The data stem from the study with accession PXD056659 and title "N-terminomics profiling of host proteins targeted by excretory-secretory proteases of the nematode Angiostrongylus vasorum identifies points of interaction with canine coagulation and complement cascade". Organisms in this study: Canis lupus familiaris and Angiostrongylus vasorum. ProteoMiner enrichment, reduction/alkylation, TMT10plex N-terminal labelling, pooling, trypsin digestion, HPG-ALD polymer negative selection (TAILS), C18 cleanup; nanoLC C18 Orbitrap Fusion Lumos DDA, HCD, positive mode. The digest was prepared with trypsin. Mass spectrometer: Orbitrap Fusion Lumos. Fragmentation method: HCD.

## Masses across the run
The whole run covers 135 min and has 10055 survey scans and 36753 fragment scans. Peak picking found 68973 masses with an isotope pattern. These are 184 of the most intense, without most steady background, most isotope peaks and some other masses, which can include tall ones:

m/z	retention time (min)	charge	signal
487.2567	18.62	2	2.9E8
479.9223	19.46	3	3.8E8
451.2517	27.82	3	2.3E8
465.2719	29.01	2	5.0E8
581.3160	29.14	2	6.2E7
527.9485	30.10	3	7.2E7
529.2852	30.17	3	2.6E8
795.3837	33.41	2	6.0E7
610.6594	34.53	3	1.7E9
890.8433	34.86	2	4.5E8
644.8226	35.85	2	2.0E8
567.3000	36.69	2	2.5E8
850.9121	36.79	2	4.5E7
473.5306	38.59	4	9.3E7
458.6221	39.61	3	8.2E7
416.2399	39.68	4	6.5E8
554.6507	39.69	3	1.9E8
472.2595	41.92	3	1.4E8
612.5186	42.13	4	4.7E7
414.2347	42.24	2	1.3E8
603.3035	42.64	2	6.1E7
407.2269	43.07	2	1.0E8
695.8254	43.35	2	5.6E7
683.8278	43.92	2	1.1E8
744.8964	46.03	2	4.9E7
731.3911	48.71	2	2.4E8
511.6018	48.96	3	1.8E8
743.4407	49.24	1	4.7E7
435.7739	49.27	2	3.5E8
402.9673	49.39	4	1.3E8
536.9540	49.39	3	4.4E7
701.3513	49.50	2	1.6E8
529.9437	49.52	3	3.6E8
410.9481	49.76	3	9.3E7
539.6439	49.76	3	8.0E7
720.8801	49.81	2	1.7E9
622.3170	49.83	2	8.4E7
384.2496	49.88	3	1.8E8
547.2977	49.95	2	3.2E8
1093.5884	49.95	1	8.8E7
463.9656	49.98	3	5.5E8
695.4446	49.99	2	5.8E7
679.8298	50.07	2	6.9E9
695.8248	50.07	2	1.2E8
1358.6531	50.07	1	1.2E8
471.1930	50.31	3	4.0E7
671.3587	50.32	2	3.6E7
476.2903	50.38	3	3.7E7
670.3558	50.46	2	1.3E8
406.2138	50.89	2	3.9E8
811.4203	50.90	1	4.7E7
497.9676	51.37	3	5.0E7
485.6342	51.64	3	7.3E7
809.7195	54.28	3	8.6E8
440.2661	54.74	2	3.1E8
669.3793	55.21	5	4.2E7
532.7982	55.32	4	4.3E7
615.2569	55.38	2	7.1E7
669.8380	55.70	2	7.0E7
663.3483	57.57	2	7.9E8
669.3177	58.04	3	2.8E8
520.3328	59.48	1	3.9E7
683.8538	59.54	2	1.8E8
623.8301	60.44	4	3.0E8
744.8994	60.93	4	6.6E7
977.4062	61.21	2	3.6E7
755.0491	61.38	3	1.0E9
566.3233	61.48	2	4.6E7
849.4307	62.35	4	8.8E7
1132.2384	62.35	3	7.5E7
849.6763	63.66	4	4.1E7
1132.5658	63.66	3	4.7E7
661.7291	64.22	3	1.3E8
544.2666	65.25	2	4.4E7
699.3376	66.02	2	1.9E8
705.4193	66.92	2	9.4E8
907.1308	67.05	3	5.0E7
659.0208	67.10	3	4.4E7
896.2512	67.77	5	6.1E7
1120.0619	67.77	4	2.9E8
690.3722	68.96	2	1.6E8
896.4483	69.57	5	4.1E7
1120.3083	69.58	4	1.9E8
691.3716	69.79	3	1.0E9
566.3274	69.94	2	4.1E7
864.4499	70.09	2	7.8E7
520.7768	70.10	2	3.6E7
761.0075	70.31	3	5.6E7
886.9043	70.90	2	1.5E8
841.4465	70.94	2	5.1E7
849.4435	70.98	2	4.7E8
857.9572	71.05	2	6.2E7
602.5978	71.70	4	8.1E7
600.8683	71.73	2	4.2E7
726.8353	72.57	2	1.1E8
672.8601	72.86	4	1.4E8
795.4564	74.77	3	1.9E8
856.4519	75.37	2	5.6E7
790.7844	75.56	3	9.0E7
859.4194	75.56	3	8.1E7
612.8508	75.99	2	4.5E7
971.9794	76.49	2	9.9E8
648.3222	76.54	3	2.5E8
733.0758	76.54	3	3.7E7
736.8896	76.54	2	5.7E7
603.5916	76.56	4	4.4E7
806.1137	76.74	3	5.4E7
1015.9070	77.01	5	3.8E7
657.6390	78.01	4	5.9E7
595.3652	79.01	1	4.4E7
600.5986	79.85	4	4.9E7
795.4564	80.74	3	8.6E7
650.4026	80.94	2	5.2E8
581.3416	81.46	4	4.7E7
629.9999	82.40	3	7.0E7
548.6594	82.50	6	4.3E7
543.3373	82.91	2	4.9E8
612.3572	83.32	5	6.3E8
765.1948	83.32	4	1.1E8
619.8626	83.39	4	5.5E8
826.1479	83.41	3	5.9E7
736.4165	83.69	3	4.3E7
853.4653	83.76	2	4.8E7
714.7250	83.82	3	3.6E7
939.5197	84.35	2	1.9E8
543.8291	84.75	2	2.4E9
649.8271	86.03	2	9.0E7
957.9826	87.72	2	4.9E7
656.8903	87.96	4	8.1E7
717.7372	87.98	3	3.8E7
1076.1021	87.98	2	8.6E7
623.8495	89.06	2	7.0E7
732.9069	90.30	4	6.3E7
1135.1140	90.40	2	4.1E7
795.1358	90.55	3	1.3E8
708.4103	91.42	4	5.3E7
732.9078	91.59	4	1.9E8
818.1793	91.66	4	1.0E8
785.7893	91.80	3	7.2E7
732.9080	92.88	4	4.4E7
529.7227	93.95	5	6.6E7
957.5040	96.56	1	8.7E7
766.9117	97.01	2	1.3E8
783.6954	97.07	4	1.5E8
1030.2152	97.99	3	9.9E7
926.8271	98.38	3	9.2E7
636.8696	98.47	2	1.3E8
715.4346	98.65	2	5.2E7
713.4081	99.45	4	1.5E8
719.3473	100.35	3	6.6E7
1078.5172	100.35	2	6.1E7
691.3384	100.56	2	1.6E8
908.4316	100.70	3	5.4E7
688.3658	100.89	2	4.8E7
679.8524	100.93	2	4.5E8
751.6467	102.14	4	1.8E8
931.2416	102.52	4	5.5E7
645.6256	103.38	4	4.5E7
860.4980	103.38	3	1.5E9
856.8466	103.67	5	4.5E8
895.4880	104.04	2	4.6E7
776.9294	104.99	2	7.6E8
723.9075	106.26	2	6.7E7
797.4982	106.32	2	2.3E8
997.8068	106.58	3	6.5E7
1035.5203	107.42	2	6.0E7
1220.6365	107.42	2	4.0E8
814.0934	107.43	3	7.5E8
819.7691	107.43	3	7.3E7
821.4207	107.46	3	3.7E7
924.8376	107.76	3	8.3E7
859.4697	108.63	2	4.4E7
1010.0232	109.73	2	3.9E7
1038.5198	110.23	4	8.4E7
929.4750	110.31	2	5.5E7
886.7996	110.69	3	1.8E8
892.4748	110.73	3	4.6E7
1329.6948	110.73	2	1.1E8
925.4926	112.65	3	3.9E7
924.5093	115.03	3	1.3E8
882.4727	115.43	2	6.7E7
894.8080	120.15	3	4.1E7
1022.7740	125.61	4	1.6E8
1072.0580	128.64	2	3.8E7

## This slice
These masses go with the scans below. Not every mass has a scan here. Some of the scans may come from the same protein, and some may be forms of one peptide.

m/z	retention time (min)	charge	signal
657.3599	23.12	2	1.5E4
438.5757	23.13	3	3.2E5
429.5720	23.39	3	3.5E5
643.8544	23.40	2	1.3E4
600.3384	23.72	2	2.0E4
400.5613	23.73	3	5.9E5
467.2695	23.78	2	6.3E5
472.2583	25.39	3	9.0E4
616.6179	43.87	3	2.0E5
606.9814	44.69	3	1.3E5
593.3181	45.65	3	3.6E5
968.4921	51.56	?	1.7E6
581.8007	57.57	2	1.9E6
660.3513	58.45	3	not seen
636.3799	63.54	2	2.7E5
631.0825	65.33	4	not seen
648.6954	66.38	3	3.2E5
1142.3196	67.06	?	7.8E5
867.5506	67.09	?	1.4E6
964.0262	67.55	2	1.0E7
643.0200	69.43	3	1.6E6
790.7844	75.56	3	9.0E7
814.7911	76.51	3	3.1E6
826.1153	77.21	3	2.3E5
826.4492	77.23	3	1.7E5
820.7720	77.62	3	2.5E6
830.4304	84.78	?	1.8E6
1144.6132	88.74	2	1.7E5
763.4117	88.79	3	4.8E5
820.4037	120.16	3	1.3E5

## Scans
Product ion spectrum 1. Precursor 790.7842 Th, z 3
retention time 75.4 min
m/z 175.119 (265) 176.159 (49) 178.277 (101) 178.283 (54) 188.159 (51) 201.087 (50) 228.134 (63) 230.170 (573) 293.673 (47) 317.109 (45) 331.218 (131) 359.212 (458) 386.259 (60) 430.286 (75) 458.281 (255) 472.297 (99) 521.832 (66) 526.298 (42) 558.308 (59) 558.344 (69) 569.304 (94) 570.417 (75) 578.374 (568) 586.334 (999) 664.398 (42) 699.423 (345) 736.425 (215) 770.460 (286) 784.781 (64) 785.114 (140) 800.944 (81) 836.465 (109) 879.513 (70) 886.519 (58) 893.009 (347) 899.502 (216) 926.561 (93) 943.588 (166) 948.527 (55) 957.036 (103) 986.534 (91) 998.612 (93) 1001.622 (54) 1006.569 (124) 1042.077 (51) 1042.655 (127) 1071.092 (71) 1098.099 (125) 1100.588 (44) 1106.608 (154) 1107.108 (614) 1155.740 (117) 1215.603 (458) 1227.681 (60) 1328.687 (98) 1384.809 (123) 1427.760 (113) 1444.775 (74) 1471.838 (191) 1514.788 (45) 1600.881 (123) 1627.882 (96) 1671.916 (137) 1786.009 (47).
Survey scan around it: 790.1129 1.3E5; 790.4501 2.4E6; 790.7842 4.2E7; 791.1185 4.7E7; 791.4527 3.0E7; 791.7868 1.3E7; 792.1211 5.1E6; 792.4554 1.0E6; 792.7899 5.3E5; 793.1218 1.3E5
Fragment annotation: 175.119 y1 +R, 943.588 y7, 472.297 y7++, 1042.655 y8 +V, 521.832 y8++, 1155.740 y9 +L, 578.374 y9++, 664.398 y11++ +GD, 1384.809 y12 +G, 1471.838 y13 +S, 736.425 y13++, 1600.881 y14 +E, 800.944 y14++, 1671.916 y15 +A, 836.465 y15++, 957.036 y17++ +QL, 1006.569 y18++ +V, 359.212 b1 +(+229.16)-E, 458.281 b2 +V, 586.334 b3 +Q, 699.423 b4 +L, 770.460 b5 +A, 899.502 b6 +E, 986.534 b7 +S, 1215.603 b10 +GGD, 1328.687 b11 +L, 1427.760 b12 +V, 893.009 b13++ +K(+229.16), 1042.077 b17++, 926.561 y7-NH3, 948.527 y17-NH3++, 331.218 a1, 430.286 a2, 558.344 a3, 784.781 p-H2O+++, 785.114 p-NH3+++, 201.087 int AE, 228.134 int VQ, 317.109 int SGGD, 570.417 int LVK(+229.16), 230.170 whole tag
Best hit: (+229.16)-EVQLAESGGDLVK(+229.16)PGGSLR, likely

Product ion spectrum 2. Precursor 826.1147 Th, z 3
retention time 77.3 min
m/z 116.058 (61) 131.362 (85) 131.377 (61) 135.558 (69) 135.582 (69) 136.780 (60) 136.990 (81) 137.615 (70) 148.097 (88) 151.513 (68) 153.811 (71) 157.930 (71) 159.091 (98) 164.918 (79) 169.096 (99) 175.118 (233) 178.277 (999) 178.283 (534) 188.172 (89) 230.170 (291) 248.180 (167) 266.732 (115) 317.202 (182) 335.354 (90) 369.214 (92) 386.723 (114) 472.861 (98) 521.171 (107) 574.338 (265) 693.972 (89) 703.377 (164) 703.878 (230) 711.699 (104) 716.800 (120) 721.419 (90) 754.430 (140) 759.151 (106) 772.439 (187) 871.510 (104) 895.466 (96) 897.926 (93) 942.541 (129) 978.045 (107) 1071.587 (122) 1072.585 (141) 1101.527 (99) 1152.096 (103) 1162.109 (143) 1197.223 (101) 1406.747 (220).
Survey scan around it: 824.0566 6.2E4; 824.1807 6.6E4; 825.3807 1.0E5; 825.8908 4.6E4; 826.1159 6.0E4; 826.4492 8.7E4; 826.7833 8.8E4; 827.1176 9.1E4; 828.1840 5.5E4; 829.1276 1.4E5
Fragment annotation: 175.118 y1 +R, 703.377 y10++, 317.202 b1 +(+229.16)-S, 574.338 b4 +LGS, 772.439 b6 +PT, 871.510 b7 +V, 942.541 b8 +A, 1071.587 b9 +E, 754.430 b6-H2O, 369.214 int PTVA, 230.170 whole tag, 703.878 y10++ 13C, 1072.585 b9 13C
Best hit: (+229.16)-SLGSPTVAEPAMIAEC(+57.02)K(+229.16)TR, probable

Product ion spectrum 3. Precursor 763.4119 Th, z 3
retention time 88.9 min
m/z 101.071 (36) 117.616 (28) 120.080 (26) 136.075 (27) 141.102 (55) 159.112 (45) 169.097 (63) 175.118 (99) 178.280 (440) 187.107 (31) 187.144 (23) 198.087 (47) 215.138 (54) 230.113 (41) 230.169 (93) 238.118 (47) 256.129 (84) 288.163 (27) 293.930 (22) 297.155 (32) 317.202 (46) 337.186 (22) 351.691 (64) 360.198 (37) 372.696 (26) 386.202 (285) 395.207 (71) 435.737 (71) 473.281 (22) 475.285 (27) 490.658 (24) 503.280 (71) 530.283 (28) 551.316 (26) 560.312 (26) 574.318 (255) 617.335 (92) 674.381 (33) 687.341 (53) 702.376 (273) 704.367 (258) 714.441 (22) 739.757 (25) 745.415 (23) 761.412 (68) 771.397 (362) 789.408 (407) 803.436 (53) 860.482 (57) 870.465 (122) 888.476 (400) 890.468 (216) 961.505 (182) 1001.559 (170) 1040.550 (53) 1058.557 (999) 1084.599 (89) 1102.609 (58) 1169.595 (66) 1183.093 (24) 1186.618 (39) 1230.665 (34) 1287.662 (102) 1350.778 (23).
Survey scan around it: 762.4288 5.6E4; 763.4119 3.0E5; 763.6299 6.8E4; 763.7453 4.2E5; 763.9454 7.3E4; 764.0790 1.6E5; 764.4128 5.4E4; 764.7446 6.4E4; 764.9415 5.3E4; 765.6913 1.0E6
Fragment annotation: 175.118 y1 +R, 360.198 y3 +GQ, 473.281 y4 +L, 560.312 y5 +S, 617.335 y6 +G, 704.367 y7 +S, 803.436 y8 +V, 890.468 y9 +S, 961.505 y10 +A, 1058.557 y11 +P, 1186.618 y12 +Q, 1287.662 y13 +T, 317.202 b1 +(+229.16)-S, 503.280 b2 +W, 574.318 b3 +A, 702.376 b4 +Q, 789.408 b5 +S, 888.476 b6 +V, 1001.559 b7 +L, 1102.609 b8 +T, 1230.665 b9 +Q, 687.341 y7-NH3, 1040.550 y11-H2O, 1169.595 y12-NH3, 771.397 b5-H2O, 870.465 b6-H2O, 1084.599 b8-H2O, 475.285 a2, 674.381 a4, 761.412 a5, 860.482 a6, 141.102 int PA-CO, 159.112 int SV-CO, 169.097 int PA, 187.107 int SV, 187.144 int LT-CO, 215.138 int LT, 230.113 int TQ, 238.118 int PAS-H2O, 256.129 int PAS, 297.155 int QPA, 386.202 int AQSV, 101.071 imm. Q, 230.169 whole tag
Best hit: (+229.16)-SWAQSVLTQPASVSGSLGQR, confident

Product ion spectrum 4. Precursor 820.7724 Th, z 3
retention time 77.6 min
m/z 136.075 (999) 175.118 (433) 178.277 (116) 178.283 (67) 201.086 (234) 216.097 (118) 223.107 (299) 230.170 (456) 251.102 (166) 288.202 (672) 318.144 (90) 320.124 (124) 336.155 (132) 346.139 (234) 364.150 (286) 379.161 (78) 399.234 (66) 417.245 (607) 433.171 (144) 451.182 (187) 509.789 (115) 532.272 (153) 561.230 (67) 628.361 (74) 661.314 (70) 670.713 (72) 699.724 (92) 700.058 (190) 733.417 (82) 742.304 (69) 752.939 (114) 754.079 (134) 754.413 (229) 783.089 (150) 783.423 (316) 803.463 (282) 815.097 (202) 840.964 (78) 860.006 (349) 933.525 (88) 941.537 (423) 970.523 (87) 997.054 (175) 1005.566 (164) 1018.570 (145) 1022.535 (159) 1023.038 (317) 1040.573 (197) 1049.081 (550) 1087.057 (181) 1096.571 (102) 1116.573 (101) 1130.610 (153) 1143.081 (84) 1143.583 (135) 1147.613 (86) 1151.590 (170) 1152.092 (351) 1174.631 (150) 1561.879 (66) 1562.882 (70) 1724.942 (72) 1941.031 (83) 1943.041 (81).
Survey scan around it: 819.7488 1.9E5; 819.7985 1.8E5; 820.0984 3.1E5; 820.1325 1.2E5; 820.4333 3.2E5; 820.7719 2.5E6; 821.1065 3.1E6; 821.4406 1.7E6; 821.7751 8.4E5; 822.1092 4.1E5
Fragment annotation: 175.118 y1 +R, 288.202 y2 +L, 417.245 y3 +E, 532.272 y4 +D, 661.314 y5 +E, 1018.570 y6 +K(+229.16), 509.789 y6++, 1147.613 y7 +E, 752.939 y8++ +K(+229.16), 803.463 y9++ +T, 860.006 y10++ +L, 941.537 y11++ +Y, 1005.566 y12++ +Q, 1049.081 y13++ +S, 699.724 y13+++, 1130.610 y14++ +Y, 754.079 y14+++, 783.089 y15+++ +S, 201.086 b2 +(+42.01)-AS, 364.150 b3 +Y, 451.182 b4 +S, 742.304 b6 +QY, 1022.535 b13++, 1087.057 b14++ +E, 399.234 y3-H2O, 997.054 y12-NH3++, 1040.573 y13-NH3++, 346.139 b3-H2O, 433.171 b4-H2O, 561.230 b5-H2O, 336.155 a3, 815.097 p-NH3+++, 216.097 int SQ, 223.107 int SY-CO, 251.102 int SY, 379.161 int YSQ, 136.075 imm. Y, 230.170 whole tag, 700.058 y13+++ 13C, 754.413 y14+++ 13C, 783.423 y15+++ 13C, 1023.038 b13++ 13C
Best hit: (+42.01)-ASYSQYLTK(+229.16)EK(+229.16)EDELR, confident

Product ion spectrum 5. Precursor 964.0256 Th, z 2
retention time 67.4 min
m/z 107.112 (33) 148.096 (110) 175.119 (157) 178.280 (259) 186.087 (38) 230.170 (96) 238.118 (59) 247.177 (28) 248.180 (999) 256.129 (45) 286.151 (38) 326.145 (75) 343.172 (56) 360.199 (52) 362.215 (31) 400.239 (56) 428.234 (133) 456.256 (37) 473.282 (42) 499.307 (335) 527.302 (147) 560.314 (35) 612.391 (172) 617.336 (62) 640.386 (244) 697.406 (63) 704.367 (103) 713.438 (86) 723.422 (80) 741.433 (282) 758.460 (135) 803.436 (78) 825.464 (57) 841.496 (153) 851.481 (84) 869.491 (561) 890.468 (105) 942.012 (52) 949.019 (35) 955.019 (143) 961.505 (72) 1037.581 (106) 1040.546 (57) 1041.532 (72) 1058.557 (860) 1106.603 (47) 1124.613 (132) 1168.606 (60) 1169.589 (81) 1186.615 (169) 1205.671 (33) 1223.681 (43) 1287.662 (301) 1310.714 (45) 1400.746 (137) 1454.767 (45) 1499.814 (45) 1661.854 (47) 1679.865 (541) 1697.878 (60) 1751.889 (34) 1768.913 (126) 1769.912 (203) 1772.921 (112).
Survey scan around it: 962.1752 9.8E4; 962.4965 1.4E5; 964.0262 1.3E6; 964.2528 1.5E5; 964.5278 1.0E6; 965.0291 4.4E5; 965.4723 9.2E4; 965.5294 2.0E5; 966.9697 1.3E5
Compared with scan 3, the neutral mass is about 361.18 Da lighter. Shared peaks include that scan's y6, y7, y8, y9, y10, y11, y12 and y13. Moved by the same mass: that scan's b5 to 428.234 (b2 here), b6 to 527.302 (b3 here), b7 to 640.386 (b4 here), b8 to 741.433 (b5 here), b9 to 869.491 (b6 here).
Fragment annotation: 175.119 y1 +R, 360.199 y3 +GQ, 473.282 y4 +L, 560.314 y5 +S, 617.336 y6 +G, 704.367 y7 +S, 803.436 y8 +V, 890.468 y9 +S, 961.505 y10 +A, 1058.557 y11 +P, 1186.615 y12 +Q, 1287.662 y13 +T, 1400.746 y14 +L, 1499.814 y15 +V, 428.234 b2 +(+229.16)-Q(-17.03)S, 527.302 b3 +V, 640.386 b4 +L, 741.433 b5 +T, 869.491 b6 +Q, 1037.581 b8 +PA, 1124.613 b9 +S, 1223.681 b10 +V, 1310.714 b11 +S, 1454.767 b13 +GS, 286.151 y2-NH3, 343.172 y3-NH3, 456.256 y4-NH3, 1040.546 y11-H2O, 1041.532 y11-NH3, 1168.606 y12-H2O, 1169.589 y12-NH3, 723.422 b5-H2O, 851.481 b6-H2O, 1106.603 b9-H2O, 1205.671 b10-H2O, 400.239 a2, 499.307 a3, 612.391 a4, 713.438 a5, 841.496 a6, 955.019 p-H2O++, 186.087 int GQ, 238.118 int PAS-H2O, 256.129 int PAS, 230.170 whole tag
Best hit: (+229.16)-Q(-17.03)SVLTQPASVSGSLGQR, likely

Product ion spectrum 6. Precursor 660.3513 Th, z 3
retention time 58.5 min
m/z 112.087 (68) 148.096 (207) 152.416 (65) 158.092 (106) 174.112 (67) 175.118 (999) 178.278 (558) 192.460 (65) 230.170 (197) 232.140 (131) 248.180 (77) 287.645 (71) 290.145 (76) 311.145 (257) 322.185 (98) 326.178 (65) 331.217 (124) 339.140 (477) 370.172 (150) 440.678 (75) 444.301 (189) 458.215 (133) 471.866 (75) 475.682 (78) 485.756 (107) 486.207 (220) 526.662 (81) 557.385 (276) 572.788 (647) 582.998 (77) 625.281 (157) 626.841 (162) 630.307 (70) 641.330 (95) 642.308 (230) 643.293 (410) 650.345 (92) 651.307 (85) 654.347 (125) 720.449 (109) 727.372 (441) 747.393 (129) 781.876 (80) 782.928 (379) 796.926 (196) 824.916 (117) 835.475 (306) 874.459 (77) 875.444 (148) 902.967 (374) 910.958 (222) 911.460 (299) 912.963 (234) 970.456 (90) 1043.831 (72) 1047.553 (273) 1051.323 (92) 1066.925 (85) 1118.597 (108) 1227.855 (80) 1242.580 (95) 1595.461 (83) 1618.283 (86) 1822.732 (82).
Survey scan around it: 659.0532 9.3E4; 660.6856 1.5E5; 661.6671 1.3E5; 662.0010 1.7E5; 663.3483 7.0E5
Fragment annotation: 175.118 y1 +R, 290.145 y2 +D, 727.372 y7, 485.756 y9++ +SR, 572.788 y11++ +SS, 630.307 y12++ +D, 824.916 y15++ +LIY, 331.217 b1 +(+229.16)-T, 444.301 b2 +L, 557.385 b3 +I, 720.449 b4 +Y, 835.475 b5 +D, 626.841 b9++, 747.393 b12++ +PSG, 796.926 b13++ +V, 902.967 b15++ +PD, 158.092 y1-NH3, 370.172 y3-NH3, 1242.580 y12-NH3, 654.347 p-H2O+++, 112.087 imm. R-NH3, 230.170 whole tag
Best hit: (+229.16)-TLIYDSSSRPSGVPDR, confident

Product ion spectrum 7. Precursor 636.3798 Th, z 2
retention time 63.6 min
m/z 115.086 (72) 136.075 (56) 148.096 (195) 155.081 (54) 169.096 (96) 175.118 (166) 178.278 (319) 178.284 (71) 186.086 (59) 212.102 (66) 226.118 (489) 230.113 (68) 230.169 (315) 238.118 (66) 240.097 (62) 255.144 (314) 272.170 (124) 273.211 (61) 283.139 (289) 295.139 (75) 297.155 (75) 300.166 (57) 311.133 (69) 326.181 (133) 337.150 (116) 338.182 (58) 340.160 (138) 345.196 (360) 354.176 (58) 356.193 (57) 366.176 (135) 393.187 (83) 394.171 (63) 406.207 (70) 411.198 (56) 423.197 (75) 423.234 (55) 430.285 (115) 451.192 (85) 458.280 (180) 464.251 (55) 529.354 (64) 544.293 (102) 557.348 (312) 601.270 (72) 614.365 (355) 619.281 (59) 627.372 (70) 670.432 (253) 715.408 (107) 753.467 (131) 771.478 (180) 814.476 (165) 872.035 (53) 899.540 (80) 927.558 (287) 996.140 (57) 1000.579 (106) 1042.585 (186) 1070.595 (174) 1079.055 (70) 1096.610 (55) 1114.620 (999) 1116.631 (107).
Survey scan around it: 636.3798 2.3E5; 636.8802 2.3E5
Fragment annotation: 175.118 y1 +R, 715.408 y6, 814.476 y7 +V, 927.558 y8 +I, 345.196 b1 +(+229.16)-D, 458.280 b2 +I, 557.348 b3 +V, 670.432 b4 +L, 430.285 a2, 529.354 a3, 627.372 p-H2O++, 230.169 whole tag
Best hit: (+229.16)-DIVLLEQGR, confident

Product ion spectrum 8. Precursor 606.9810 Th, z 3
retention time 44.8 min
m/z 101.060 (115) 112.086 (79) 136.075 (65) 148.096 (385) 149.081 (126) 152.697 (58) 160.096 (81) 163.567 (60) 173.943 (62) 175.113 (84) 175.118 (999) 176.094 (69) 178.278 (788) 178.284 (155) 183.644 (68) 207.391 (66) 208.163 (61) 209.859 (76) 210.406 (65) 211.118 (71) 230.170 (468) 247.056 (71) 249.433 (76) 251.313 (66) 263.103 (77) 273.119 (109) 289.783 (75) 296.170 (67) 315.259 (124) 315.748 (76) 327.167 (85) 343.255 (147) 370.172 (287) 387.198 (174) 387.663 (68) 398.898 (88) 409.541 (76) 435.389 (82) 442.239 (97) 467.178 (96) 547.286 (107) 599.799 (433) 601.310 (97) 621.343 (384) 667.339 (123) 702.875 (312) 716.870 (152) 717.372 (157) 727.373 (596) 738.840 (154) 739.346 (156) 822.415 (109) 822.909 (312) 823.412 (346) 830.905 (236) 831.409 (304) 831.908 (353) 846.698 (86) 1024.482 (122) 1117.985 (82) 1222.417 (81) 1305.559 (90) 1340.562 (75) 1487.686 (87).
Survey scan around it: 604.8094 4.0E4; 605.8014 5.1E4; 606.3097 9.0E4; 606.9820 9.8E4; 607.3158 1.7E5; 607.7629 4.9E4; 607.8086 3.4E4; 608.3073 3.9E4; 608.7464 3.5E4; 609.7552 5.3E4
Fragment annotation: 175.118 y1 +R, 387.198 y3 +PD, 727.373 y7, 442.239 y8++ +R, 599.799 y11++ +NSN, 738.840 y13++ +YD, 343.255 b1 +(+229.16)-I, 621.343 b3 +YD, 822.415 b5 +NS, 667.339 b10++, 716.870 b11++ +V, 822.909 b13++ +PD, 273.119 y2-NH3, 370.172 y3-NH3, 717.372 b4-H2O, 315.259 a1, 601.310 p-NH3+++, 112.086 imm. R-NH3, 136.075 imm. Y, 230.170 whole tag, 739.346 y13++ 13C, 823.412 b13++ 13C
Best hit: (+229.16)-IYDNSNRPSGVPDR, confident

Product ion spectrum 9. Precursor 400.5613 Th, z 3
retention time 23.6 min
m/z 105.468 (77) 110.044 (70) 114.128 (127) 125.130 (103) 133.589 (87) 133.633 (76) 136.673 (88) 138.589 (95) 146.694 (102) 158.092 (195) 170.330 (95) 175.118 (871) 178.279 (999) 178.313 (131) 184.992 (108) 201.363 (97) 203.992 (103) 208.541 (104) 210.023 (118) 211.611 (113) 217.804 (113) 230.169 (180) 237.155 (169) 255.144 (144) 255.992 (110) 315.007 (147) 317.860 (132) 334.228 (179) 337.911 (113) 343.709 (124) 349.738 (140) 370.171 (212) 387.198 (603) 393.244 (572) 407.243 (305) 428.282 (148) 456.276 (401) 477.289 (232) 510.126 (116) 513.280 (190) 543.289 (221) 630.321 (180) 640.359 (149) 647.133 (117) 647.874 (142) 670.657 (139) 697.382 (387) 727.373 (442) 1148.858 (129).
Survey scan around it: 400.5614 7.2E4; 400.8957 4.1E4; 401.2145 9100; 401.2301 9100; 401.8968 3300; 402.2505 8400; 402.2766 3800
Compared with scan 6, the neutral mass is about 779.37 Da lighter. Recurring here: that scan's y1 and y7. Shifted by that mass, divided by the ion's charge: scan 6's b9++ to 237.155 (b2++ here), b13++ to 407.243 (b6++ here), b15++ to 513.280 (b8++ here).
Fragment annotation: 175.118 y1 +R, 387.198 y3 +PD, 543.289 y5 +GV, 630.321 y6 +S, 727.373 y7 +P, 237.155 b2++ +(+229.16)-SR, 407.243 b6++, 513.280 b8++ +PD, 158.092 y1-NH3, 370.171 y3-NH3, 456.276 b2-NH3, 640.359 b4-NH3, 697.382 b5-NH3, 230.169 whole tag
Best hit: (+229.16)-SRPSGVPDR, confident

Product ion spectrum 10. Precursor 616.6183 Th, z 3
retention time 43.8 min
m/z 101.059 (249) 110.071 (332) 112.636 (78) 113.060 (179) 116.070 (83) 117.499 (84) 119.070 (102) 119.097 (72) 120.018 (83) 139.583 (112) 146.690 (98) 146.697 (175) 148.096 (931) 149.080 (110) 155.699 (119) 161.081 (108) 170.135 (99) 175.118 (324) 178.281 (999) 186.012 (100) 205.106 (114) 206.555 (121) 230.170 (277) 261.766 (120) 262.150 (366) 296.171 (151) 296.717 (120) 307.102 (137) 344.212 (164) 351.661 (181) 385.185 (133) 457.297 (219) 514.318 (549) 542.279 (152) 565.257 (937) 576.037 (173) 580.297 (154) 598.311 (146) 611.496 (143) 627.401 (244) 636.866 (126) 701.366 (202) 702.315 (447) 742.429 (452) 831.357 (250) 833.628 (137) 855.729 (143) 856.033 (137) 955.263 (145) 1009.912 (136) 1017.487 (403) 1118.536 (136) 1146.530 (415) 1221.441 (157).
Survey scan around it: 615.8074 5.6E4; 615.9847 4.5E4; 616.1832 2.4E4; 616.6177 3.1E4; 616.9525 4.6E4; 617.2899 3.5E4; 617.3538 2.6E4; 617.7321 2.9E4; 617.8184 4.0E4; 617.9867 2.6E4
Fragment annotation: 175.118 y1 +R, 262.150 y2 +S, 565.257 y5 +SSE, 702.315 y6 +H, 351.661 y6++, 831.357 y7 +E, 1221.441 y10 +DC(+57.02)D, 344.212 b1 +(+229.16)-N, 457.297 b2 +L, 514.318 b3 +G, 627.401 b4 +L, 742.429 b5 +D, 1017.487 b7 +C(+57.02)D, 1146.530 b8 +E, 1118.536 a8, 110.071 imm. H, 230.170 whole tag
Best hit: (+229.16)-NLGLDC(+57.02)DEHSSESR, confident

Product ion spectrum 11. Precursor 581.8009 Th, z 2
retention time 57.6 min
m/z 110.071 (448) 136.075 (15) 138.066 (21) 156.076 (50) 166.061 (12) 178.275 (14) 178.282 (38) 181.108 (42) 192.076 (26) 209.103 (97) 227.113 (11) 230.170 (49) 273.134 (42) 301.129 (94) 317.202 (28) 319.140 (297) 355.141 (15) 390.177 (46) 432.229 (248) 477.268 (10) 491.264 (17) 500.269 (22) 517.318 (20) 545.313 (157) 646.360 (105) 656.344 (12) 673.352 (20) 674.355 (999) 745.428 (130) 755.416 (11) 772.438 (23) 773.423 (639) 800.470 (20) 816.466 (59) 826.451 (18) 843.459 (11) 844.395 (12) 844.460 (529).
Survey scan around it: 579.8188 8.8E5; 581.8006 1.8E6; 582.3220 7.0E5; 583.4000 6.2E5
Fragment annotation: 319.140 y2 +HY, 390.177 y3 +A, 317.202 b1 +(+229.16)-S, 432.229 b2 +D, 545.313 b3 +L, 674.355 b4 +E, 773.423 b5 +V, 844.460 b6 +A, 491.264 b7++ +H, 301.129 y2-H2O, 656.344 b4-H2O, 755.416 b5-H2O, 826.451 b6-H2O, 517.318 a3, 646.360 a4, 745.428 a5, 816.466 a6, 181.108 int AH-CO, 209.103 int AH, 110.071 imm. H, 136.075 imm. Y, 230.170 whole tag
Best hit: (+229.16)-SDLEVAHY, confident

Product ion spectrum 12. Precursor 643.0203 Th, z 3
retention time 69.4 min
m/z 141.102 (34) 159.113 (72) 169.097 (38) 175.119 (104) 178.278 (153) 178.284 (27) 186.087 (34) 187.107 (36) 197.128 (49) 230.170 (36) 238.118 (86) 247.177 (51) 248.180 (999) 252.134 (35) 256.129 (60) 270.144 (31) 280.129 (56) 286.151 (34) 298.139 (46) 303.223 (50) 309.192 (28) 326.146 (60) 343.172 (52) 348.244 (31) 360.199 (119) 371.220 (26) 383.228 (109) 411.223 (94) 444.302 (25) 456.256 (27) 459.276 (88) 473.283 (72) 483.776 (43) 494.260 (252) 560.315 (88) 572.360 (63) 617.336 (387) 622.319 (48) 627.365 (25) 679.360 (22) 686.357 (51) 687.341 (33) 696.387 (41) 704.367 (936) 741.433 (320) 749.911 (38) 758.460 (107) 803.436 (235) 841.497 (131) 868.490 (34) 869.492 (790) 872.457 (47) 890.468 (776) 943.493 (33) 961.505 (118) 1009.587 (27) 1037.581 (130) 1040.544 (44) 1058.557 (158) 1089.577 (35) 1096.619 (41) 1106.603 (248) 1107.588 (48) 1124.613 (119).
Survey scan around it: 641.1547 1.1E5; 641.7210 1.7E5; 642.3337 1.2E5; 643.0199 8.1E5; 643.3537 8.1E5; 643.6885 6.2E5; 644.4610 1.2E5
Fragment annotation: 175.119 y1 +R, 360.199 y3 +GQ, 473.283 y4 +L, 560.315 y5 +S, 617.336 y6 +G, 704.367 y7 +S, 803.436 y8 +V, 890.468 y9 +S, 961.505 y10 +A, 1058.557 y11 +P, 741.433 b5, 869.492 b6 +Q, 1037.581 b8 +PA, 1124.613 b9 +S, 286.151 y2-NH3, 343.172 y3-NH3, 456.256 y4-NH3, 686.357 y7-H2O, 687.341 y7-NH3, 872.457 y9-H2O, 943.493 y10-H2O, 1040.544 y11-H2O, 1106.603 b9-H2O, 1107.588 b9-NH3, 841.497 a6, 1009.587 a8, 1096.619 a9, 141.102 int PA-CO, 159.113 int SV-CO, 169.097 int PA, 186.087 int GQ, 187.107 int SV, 238.118 int PAS-H2O, 256.129 int PAS, 230.170 whole tag
Best hit: (+229.16)-Q(-17.03)SVLTQPASVSGSLGQR, possible; (+229.16)-QSVLTQ(-17.03)PASVSGSLGQR, unlikely

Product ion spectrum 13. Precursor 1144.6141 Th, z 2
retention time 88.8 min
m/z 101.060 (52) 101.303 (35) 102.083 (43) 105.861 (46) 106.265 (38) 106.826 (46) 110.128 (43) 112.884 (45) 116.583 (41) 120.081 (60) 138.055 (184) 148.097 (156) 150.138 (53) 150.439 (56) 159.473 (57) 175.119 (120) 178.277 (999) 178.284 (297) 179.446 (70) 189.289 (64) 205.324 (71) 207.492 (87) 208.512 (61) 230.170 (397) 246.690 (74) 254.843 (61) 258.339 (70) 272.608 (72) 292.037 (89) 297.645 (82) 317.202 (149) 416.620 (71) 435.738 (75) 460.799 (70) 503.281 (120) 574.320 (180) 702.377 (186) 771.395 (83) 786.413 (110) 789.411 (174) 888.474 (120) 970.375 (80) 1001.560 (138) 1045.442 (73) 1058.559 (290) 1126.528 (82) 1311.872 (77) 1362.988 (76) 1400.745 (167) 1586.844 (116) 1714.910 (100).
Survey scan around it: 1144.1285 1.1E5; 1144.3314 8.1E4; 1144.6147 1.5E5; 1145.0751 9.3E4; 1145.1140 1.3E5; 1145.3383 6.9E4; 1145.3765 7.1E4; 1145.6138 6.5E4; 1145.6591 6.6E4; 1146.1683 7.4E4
The same neutral mass as scan 3, at another charge and at about the same time. The peaks in common include scan 3's b2, b3, b4, b5, b6, b7, y1 and y11.
Fragment annotation: 175.119 y1 +R, 1058.559 y11, 1400.745 y14 +LTQ, 1586.844 y16 +SV, 1714.910 y17 +Q, 317.202 b1 +(+229.16)-S, 503.281 b2 +W, 574.320 b3 +A, 702.377 b4 +Q, 789.411 b5 +S, 888.474 b6 +V, 1001.560 b7 +L, 786.413 y8-NH3, 771.395 b5-H2O, 230.170 whole tag
Best hit: (+229.16)-SWAQSVLTQPASVSGSLGQR, probable

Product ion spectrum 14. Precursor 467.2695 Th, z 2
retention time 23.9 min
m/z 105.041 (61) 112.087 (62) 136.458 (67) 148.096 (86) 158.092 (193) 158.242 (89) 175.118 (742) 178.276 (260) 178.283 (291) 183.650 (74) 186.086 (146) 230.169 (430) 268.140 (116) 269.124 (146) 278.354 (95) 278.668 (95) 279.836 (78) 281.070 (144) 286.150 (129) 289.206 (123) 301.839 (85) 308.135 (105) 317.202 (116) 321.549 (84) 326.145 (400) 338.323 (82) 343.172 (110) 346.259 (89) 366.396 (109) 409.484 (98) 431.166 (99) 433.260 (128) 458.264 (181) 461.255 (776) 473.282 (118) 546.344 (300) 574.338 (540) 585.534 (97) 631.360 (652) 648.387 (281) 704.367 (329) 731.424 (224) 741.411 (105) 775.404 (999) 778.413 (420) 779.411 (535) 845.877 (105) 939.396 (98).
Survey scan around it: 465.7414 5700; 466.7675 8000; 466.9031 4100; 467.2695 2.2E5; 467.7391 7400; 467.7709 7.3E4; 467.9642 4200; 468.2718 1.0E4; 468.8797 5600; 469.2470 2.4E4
Relative to scan 3, the neutral mass is about 1354.69 Da lighter. Recurring here: that scan's b1, y1 and y4.
Fragment annotation: 175.118 y1 +R, 473.282 y4 +LGQ, 317.202 b1 +(+229.16)-S, 461.255 b3 +GS, 574.338 b4 +L, 631.360 b5 +G, 158.092 y1-NH3, 286.150 y2-NH3, 343.172 y3-NH3, 741.411 b6-H2O, 289.206 a1, 433.260 a3, 546.344 a4, 458.264 p-H2O++, 112.087 imm. R-NH3, 230.169 whole tag
Best hit: (+229.16)-SGSLGQR, probable

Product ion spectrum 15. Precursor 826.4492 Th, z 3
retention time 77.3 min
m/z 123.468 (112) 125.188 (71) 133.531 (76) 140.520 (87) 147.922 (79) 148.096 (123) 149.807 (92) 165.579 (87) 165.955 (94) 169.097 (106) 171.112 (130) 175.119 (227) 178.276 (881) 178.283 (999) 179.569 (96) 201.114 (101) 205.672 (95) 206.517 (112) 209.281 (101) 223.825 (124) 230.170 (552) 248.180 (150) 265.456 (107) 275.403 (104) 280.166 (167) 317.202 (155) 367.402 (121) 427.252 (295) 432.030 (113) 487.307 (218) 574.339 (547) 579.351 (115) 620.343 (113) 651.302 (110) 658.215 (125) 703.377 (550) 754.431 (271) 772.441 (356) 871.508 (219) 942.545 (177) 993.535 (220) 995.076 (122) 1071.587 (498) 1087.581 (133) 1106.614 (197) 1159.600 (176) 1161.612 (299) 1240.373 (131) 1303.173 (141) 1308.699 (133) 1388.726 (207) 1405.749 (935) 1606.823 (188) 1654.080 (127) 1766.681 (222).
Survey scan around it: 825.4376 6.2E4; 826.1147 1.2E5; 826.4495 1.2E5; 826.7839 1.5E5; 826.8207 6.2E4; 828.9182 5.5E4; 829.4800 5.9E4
Fragment annotation: 175.119 y1 +R, 993.535 y6, 1106.614 y7 +I, 1308.699 y9 +AM, 1405.749 y10 +P, 703.377 y10++, 317.202 b1 +(+229.16)-S, 487.307 b3 +LG, 574.339 b4 +S, 772.441 b6 +PT, 871.508 b7 +V, 942.545 b8 +A, 1071.587 b9 +E, 1388.726 y10-NH3, 754.431 b6-H2O, 169.097 int PA, 171.112 int LG, 230.170 whole tag
Best hit: (+229.16)-SLGSPTVAEPAMIAEC(+57.02)K(+229.16)TR picked at isotope +1, confident

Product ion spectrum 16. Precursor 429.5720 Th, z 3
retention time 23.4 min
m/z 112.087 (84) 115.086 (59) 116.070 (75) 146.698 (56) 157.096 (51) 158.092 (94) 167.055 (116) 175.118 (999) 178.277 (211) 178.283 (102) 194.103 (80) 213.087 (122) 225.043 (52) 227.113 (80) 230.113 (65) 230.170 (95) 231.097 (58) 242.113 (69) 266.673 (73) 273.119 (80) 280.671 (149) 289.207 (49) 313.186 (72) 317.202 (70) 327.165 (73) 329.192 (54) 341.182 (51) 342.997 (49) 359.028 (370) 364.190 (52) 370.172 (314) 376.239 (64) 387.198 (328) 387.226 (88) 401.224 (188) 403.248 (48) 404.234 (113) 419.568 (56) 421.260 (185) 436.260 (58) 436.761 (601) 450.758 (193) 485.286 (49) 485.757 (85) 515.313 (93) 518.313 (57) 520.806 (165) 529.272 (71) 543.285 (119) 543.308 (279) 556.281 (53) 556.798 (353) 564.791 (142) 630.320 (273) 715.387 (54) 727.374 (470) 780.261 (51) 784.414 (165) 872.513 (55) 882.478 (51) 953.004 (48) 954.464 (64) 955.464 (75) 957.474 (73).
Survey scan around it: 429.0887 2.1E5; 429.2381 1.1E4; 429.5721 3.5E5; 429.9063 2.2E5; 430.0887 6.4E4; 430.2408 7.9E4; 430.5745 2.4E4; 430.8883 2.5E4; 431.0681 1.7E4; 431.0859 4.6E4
Against scan 9, the neutral mass is about 87.03 Da heavier. The peaks in common include that scan's y1, y3, y5, y6 and y7. Moved by the same mass, divided by the ion's charge: scan 9's b2++ to 280.671 (b3++ here), b6++ to 450.758 (b7++ here), b8++ to 556.798 (b9++ here).
Fragment annotation: 175.118 y1 +R, 387.198 y3 +PD, 194.103 y3++, 543.285 y5 +GV, 630.320 y6 +S, 727.374 y7 +P, 364.190 y7++, 485.757 y9++ +SR, 317.202 b1 +(+229.16)-S, 404.234 b2 +S, 280.671 b3++ +R, 401.224 b6++ +PSG, 450.758 b7++ +V, 556.798 b9++ +PD, 158.092 y1-NH3, 273.119 y2-NH3, 370.172 y3-NH3, 543.308 b3-NH3, 784.414 b6-NH3, 289.207 a1, 376.239 a2, 157.096 int GV, 213.087 int PD, 242.113 int PSG, 341.182 int PSGV, 112.087 imm. R-NH3, 230.170 whole tag
Best hit: (+229.16)-SSRPSGVPDR, confident

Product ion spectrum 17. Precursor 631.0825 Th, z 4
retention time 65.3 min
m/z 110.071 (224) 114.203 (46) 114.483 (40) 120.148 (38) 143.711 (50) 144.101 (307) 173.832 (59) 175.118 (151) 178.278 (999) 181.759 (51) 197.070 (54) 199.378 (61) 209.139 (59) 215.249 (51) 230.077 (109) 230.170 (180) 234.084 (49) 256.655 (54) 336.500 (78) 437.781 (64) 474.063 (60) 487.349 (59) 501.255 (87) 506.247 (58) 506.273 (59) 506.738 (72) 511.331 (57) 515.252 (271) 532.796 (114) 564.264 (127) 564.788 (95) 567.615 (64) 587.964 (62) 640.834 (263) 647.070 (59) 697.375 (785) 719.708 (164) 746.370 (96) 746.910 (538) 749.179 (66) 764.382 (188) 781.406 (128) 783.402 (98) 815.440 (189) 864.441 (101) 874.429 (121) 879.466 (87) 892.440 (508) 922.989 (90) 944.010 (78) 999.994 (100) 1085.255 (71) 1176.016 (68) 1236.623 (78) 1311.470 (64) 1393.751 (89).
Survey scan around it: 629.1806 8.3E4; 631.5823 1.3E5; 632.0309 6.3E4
Fragment annotation: 175.118 y1 +R, 532.796 y7++, 640.834 y9++ +SE, 1393.751 y10 +I, 697.375 y10++, 746.910 y11++ +V, 815.440 y12++ +H, 879.466 y13++ +Q, 922.989 y14++ +S, 564.264 b3 +(+229.16)-SSC(+57.02), 764.382 b5 +IS, 892.440 b6 +Q, 515.252 b7++ +H, 564.788 b8++ +V, 746.370 b5-H2O, 874.429 b6-H2O, 506.247 b7-H2O++, 506.738 b7-NH3++, 864.441 a6, 110.071 imm. H, 230.170 whole tag
Best hit: (+229.16)-SSC(+57.02)ISQHVISEAK(+229.16)GPC(+57.02)FR, confident

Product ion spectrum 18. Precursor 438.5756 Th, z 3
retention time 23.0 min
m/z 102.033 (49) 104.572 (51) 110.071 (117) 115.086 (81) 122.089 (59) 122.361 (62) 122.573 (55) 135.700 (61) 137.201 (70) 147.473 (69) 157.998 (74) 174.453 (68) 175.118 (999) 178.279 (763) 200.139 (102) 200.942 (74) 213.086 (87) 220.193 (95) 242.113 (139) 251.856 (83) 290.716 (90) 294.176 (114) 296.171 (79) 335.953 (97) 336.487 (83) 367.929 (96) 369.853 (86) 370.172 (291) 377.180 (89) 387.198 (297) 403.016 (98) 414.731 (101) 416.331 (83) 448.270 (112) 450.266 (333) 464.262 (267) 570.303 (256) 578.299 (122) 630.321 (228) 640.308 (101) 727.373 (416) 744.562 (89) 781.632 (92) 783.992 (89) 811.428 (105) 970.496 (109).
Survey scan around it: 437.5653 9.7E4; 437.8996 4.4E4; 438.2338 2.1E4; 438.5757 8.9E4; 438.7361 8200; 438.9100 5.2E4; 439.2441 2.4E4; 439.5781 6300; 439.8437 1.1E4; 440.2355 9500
Against scan 9, the neutral mass is about 114.04 Da heavier. The peaks in common include scan 9's y1, y3, y6 and y7. Shifted by that mass, divided by the ion's charge: that scan's b2++ to 294.176 (b3++ here), b6++ to 464.262 (b7++ here), b8++ to 570.303 (b9++ here).
Fragment annotation: 175.118 y1 +R, 387.198 y3 +PD, 630.321 y6 +SGV, 727.373 y7 +P, 970.496 y9 +SR, 294.176 b3++ +(+229.16)-NSR, 414.731 b6++ +PSG, 464.262 b7++ +V, 570.303 b9++ +PD, 370.172 y3-NH3, 811.428 b6-NH3, 213.086 int PD, 242.113 int PSG
Best hit: (+229.16)-NSRPSGVPDR, confident

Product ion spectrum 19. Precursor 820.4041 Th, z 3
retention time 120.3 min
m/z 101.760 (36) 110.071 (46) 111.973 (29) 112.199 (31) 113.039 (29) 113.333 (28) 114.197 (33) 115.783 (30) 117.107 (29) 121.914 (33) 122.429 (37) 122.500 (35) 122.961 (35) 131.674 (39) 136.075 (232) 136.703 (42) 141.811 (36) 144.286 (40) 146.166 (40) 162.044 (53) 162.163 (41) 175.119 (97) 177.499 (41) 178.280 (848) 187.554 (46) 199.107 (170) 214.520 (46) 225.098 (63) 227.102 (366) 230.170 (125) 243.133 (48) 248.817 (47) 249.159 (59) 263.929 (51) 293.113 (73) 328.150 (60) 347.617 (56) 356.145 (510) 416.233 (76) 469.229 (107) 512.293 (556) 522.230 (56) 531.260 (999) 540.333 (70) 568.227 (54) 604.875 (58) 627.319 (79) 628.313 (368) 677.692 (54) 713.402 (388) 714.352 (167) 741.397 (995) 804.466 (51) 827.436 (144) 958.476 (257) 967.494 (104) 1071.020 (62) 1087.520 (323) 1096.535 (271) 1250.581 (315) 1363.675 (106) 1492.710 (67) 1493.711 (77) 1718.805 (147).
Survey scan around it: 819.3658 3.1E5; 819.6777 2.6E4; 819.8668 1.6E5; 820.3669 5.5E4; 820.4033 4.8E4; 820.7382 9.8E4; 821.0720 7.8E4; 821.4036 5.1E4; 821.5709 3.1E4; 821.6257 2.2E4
Fragment annotation: 175.119 y1 +R, 512.293 y4 +HSI, 627.319 y5 +D, 714.352 y6 +S, 827.436 y7 +L, 958.476 y8 +M, 1087.520 y9 +E, 1250.581 y10 +Y, 1363.675 y11 +L, 1492.710 y12 +E, 1718.805 y14 +PE, 416.233 b2 +(+229.16)-EG, 531.260 b3 +D, 628.313 b4 +P, 741.397 b5 +I, 967.494 b7 +PE, 1096.535 b8 +E, 713.402 a5, 199.107 int PE-CO, 225.098 int HS, 227.102 int PE, 243.133 int EL, 293.113 int YE, 356.145 int PEE, 469.229 int IPEE, 110.071 imm. H, 136.075 imm. Y, 230.170 whole tag, 1493.711 y12 13C
Best hit: (+229.16)-EGDPIPEELYEMLSDHSIR, confident

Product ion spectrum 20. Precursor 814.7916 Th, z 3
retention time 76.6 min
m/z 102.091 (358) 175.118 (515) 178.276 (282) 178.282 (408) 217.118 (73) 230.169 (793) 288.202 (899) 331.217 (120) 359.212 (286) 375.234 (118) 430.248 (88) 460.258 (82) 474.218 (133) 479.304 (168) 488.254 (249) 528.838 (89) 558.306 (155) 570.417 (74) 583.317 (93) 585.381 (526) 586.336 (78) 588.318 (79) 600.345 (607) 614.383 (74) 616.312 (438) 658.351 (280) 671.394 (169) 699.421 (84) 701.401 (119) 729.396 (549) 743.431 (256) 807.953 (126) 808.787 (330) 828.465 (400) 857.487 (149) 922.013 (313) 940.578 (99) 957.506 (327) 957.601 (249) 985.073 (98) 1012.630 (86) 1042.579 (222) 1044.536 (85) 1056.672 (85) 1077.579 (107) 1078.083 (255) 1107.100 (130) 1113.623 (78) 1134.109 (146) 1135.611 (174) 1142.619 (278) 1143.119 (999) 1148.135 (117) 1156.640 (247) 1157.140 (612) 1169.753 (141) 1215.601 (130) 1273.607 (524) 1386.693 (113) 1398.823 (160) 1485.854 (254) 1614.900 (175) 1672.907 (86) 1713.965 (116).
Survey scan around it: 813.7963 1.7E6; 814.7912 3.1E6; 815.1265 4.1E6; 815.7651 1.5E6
Fragment annotation: 175.118 y1 +R, 288.202 y2 +L, 375.234 y3 +S, 600.345 y6 +PAG, 957.601 y7 +K(+229.16), 479.304 y7++, 1056.672 y8 +V, 528.838 y8++, 1169.753 y9 +L, 585.381 y9++, 1398.823 y12 +GGD, 1485.854 y13 +S, 743.431 y13++, 1614.900 y14 +E, 807.953 y14++, 1042.579 y18++, 359.212 b1 +(+229.16)-E, 586.336 b3 +VQ, 699.421 b4 +L, 828.465 b5 +E, 957.506 b6 +E, 1044.536 b7 +S, 1273.607 b10 +GGD, 1386.693 b11 +L, 922.013 b13++ +VK(+229.16), 1078.083 b17++, 583.317 y6-NH3, 940.578 y7-NH3, 331.217 a1, 808.787 p-H2O+++, 570.417 int LVK(+229.16), 230.169 whole tag
Best hit: (+229.16)-EVQLEESGGDLVK(+229.16)PAGSLR, likely

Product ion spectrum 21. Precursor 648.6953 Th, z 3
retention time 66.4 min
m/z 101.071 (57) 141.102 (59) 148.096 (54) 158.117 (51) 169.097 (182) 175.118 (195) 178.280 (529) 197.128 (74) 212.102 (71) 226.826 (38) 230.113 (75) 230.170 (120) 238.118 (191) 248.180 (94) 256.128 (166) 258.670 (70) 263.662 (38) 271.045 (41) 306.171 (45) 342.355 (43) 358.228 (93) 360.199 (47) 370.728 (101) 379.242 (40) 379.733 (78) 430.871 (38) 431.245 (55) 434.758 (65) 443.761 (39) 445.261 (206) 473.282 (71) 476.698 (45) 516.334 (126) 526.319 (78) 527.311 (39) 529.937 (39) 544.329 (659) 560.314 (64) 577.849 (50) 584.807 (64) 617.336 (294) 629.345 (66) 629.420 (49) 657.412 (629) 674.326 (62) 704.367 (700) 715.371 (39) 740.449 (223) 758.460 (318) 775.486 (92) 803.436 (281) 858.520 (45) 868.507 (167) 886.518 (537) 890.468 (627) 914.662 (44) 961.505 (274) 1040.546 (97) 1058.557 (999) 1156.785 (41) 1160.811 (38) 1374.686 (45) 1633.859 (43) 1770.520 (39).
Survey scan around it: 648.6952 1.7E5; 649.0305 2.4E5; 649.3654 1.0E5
Compared with scan 13, the neutral mass is about 344.15 Da lighter. The peaks in common include scan 13's y1 and y11. Shifted by that mass: that scan's b4 to 358.228 (b1 here), b5 to 445.261 (b2 here), b6 to 544.329 (b3 here), b7 to 657.412 (b4 here).
Fragment annotation: 175.118 y1 +R, 360.199 y3 +GQ, 473.282 y4 +L, 560.314 y5 +S, 617.336 y6 +G, 704.367 y7 +S, 803.436 y8 +V, 890.468 y9 +S, 961.505 y10 +A, 1058.557 y11 +P, 358.228 b1 +(+229.16)-Q, 445.261 b2 +S, 544.329 b3 +V, 657.412 b4 +L, 758.460 b5 +T, 886.518 b6 +Q, 1040.546 y11-H2O, 584.807 y12-H2O++, 526.319 b3-H2O, 740.449 b5-H2O, 868.507 b6-H2O, 516.334 a3, 629.420 a4, 858.520 a6, 141.102 int PA-CO, 169.097 int PA, 212.102 int TQ-H2O, 230.113 int TQ, 238.118 int PAS-H2O, 256.128 int PAS, 101.071 imm. Q, 230.170 whole tag
Best hit: (+229.16)-QSVLTQPASVSGSLGQR, confident

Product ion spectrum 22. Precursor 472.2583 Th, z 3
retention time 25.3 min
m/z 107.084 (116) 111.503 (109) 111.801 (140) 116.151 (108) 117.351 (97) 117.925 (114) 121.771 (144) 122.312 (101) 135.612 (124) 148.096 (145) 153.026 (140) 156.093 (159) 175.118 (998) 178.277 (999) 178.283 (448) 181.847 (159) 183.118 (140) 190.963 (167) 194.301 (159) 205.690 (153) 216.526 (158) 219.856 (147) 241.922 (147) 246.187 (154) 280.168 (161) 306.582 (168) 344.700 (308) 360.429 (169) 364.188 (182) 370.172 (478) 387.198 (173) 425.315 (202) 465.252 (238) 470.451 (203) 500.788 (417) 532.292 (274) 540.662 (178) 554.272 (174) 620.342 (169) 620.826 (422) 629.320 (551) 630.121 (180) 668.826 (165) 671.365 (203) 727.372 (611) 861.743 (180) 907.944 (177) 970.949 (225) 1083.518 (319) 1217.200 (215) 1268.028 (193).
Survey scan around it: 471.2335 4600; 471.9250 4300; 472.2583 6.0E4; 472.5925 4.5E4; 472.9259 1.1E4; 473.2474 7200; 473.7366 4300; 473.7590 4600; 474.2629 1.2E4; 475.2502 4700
Compared with scan 18, this peptide measures about 101.05 Da heavier. Recurring here: scan 18's y1, y3 and y7. Shifted by that mass, divided by the ion's charge: scan 18's b3++ to 344.700 (b4++ here), b6++ to 465.252 (b7++ here), b9++ to 620.826 (b10++ here).
Fragment annotation: 175.118 y1 +R, 387.198 y3 +PD, 727.372 y7, 364.188 y7++, 532.292 b3 +(+229.16)-TNS, 344.700 b4++ +R, 465.252 b7++ +PSG, 620.826 b10++ +VPD, 370.172 y3-NH3, 671.365 b4-NH3
Best hit: (+229.16)-TNSRPSGVPDR, confident

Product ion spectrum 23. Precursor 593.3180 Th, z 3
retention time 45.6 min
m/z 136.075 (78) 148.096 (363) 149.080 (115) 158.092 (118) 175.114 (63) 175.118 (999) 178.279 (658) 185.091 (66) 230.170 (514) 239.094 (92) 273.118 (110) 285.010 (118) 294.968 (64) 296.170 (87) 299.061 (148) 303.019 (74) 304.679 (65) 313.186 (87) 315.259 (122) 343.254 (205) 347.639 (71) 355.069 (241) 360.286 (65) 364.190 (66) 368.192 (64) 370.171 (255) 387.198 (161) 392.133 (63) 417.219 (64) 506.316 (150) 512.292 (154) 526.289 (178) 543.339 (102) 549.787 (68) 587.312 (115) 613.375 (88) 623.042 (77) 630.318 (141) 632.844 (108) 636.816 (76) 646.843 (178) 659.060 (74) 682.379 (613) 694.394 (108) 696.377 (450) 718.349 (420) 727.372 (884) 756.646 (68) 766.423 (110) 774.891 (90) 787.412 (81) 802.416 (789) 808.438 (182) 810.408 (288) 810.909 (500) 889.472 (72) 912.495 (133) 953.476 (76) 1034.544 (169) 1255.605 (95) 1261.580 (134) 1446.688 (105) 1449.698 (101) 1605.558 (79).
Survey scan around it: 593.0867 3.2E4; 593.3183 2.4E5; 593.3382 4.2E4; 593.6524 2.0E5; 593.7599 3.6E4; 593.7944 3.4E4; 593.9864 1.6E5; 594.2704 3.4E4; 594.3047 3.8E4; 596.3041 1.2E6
Against scan 22, this peptide measures about 363.18 Da heavier. Shared peaks include scan 22's y1, y3, y7 and y7++. Shifted by that mass, divided by the ion's charge: scan 22's b4++ to 526.289 (b7++ here), b7++ to 646.843 (b10++ here), b10++ to 802.416 (b13++ here).
Fragment annotation: 175.118 y1 +R, 387.198 y3 +PD, 630.318 y6 +SGV, 727.372 y7 +P, 364.190 y7++, 636.816 y12++, 718.349 y13++ +Y, 343.254 b1 +(+229.16)-I, 506.316 b2 +Y, 694.394 b4 +ST, 808.438 b5 +N, 526.289 b7++ +SR, 646.843 b10++ +PSG, 696.377 b11++ +V, 802.416 b13++ +PD, 158.092 y1-NH3, 273.118 y2-NH3, 370.171 y3-NH3, 953.476 y9-NH3, 1255.605 y12-NH3, 1034.544 b7-NH3, 315.259 a1, 587.312 p-H2O+++, 889.472 p++, 185.091 int PS, 136.075 imm. Y, 230.170 whole tag
Best hit: (+229.16)-IYSTNSRPSGVPDR, confident

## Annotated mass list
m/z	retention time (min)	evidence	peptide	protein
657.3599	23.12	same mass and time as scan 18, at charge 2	(+229.16)-NSRPSGVPDR	Ig-like domain-containing protein (A0A8P0TBZ8)
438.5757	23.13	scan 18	(+229.16)-NSRPSGVPDR	Ig-like domain-containing protein (A0A8P0TBZ8)
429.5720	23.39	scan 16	(+229.16)-SSRPSGVPDR	a variant or close relative of Ig-like domain-containing protein (A0A8P0TBZ8)
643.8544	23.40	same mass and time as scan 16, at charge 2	(+229.16)-SSRPSGVPDR	a variant or close relative of Ig-like domain-containing protein (A0A8P0TBZ8)
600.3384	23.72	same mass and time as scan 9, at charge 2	(+229.16)-SRPSGVPDR	Ig-like domain-containing protein (A0A8P0TBZ8)
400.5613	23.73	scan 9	(+229.16)-SRPSGVPDR	Ig-like domain-containing protein (A0A8P0TBZ8)
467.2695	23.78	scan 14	(+229.16)-SGSLGQR	Ig-like domain-containing protein (A0A8P0TBZ8)
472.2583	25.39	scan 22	(+229.16)-TNSRPSGVPDR	Ig-like domain-containing protein (A0A8P0TBZ8)
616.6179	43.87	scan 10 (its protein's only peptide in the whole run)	(+229.16)-NLGLDC(+57.02)DEHSSESR	GDF11 (rests on one peptide)
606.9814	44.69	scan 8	(+229.16)-IYDNSNRPSGVPDR	a variant or close relative of Ig-like domain-containing protein (A0A8P0TBZ8)
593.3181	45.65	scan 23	(+229.16)-IYSTNSRPSGVPDR	Ig-like domain-containing protein (A0A8P0TBZ8)
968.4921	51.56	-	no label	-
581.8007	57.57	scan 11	(+229.16)-SDLEVAHY	C8B
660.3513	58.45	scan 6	(+229.16)-TLIYDSSSRPSGVPDR	a variant or close relative of Ig-like domain-containing protein (A0A8P0TBZ8)
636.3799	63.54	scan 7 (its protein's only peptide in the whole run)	(+229.16)-DIVLLEQGR	Pyruvate dehydrogenase phosphatase regulatory subunit, mitochondrial (A0A8C0SNG9) (rests on one peptide)
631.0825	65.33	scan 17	(+229.16)-SSC(+57.02)ISQHVISEAK(+229.16)GPC(+57.02)FR	LTBP4
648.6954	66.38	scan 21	(+229.16)-QSVLTQPASVSGSLGQR	Ig-like domain-containing protein (A0A8P0TBZ8)
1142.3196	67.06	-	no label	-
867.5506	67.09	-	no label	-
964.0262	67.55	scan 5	(+229.16)-Q(-17.03)SVLTQPASVSGSLGQR (uncertain)	Ig-like domain-containing protein (A0A8P0TBZ8), if the peptide is right
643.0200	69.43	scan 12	(+229.16)-Q(-17.03)SVLTQPASVSGSLGQR (only a guess)	Ig-like domain-containing protein (A0A8P0TBZ8), if the peptide is right
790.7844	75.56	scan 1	(+229.16)-EVQLAESGGDLVK(+229.16)PGGSLR (uncertain)	-
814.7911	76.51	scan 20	(+229.16)-EVQLEESGGDLVK(+229.16)PAGSLR (uncertain)	-
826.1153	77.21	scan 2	(+229.16)-SLGSPTVAEPAMIAEC(+57.02)K(+229.16)TR	PDGFB
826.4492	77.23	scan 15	(+229.16)-SLGSPTVAEPAMIAEC(+57.02)K(+229.16)TR picked at isotope +1	PDGFB
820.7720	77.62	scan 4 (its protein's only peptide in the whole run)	(+42.01)-ASYSQYLTK(+229.16)EK(+229.16)EDELR	Fructose-bisphosphate aldolase (A0A0K0DGX0) (rests on one peptide)
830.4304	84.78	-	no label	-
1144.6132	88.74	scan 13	(+229.16)-SWAQSVLTQPASVSGSLGQR	Ig-like domain-containing protein (A0A8P0TBZ8)
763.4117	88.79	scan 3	(+229.16)-SWAQSVLTQPASVSGSLGQR	Ig-like domain-containing protein (A0A8P0TBZ8)
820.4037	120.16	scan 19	(+229.16)-EGDPIPEELYEMLSDHSIR	PDGFB

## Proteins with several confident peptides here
- Scans 2, 15 and 19: 2 peptides of Platelet-derived growth factor subunit B (PDGFB, Q6Q7I7, Canis lupus). These scans cover residues 21-39 and 82-100 of its 242 residues.
- Scans 3, 6, 8, 9, 13, 14, 16, 18, 21, 22 and 23: 10 peptides of Ig-like domain-containing protein (A0A8P0TBZ8, Canis lupus) or of its close relatives. Scans 5 and 12 may belong here too.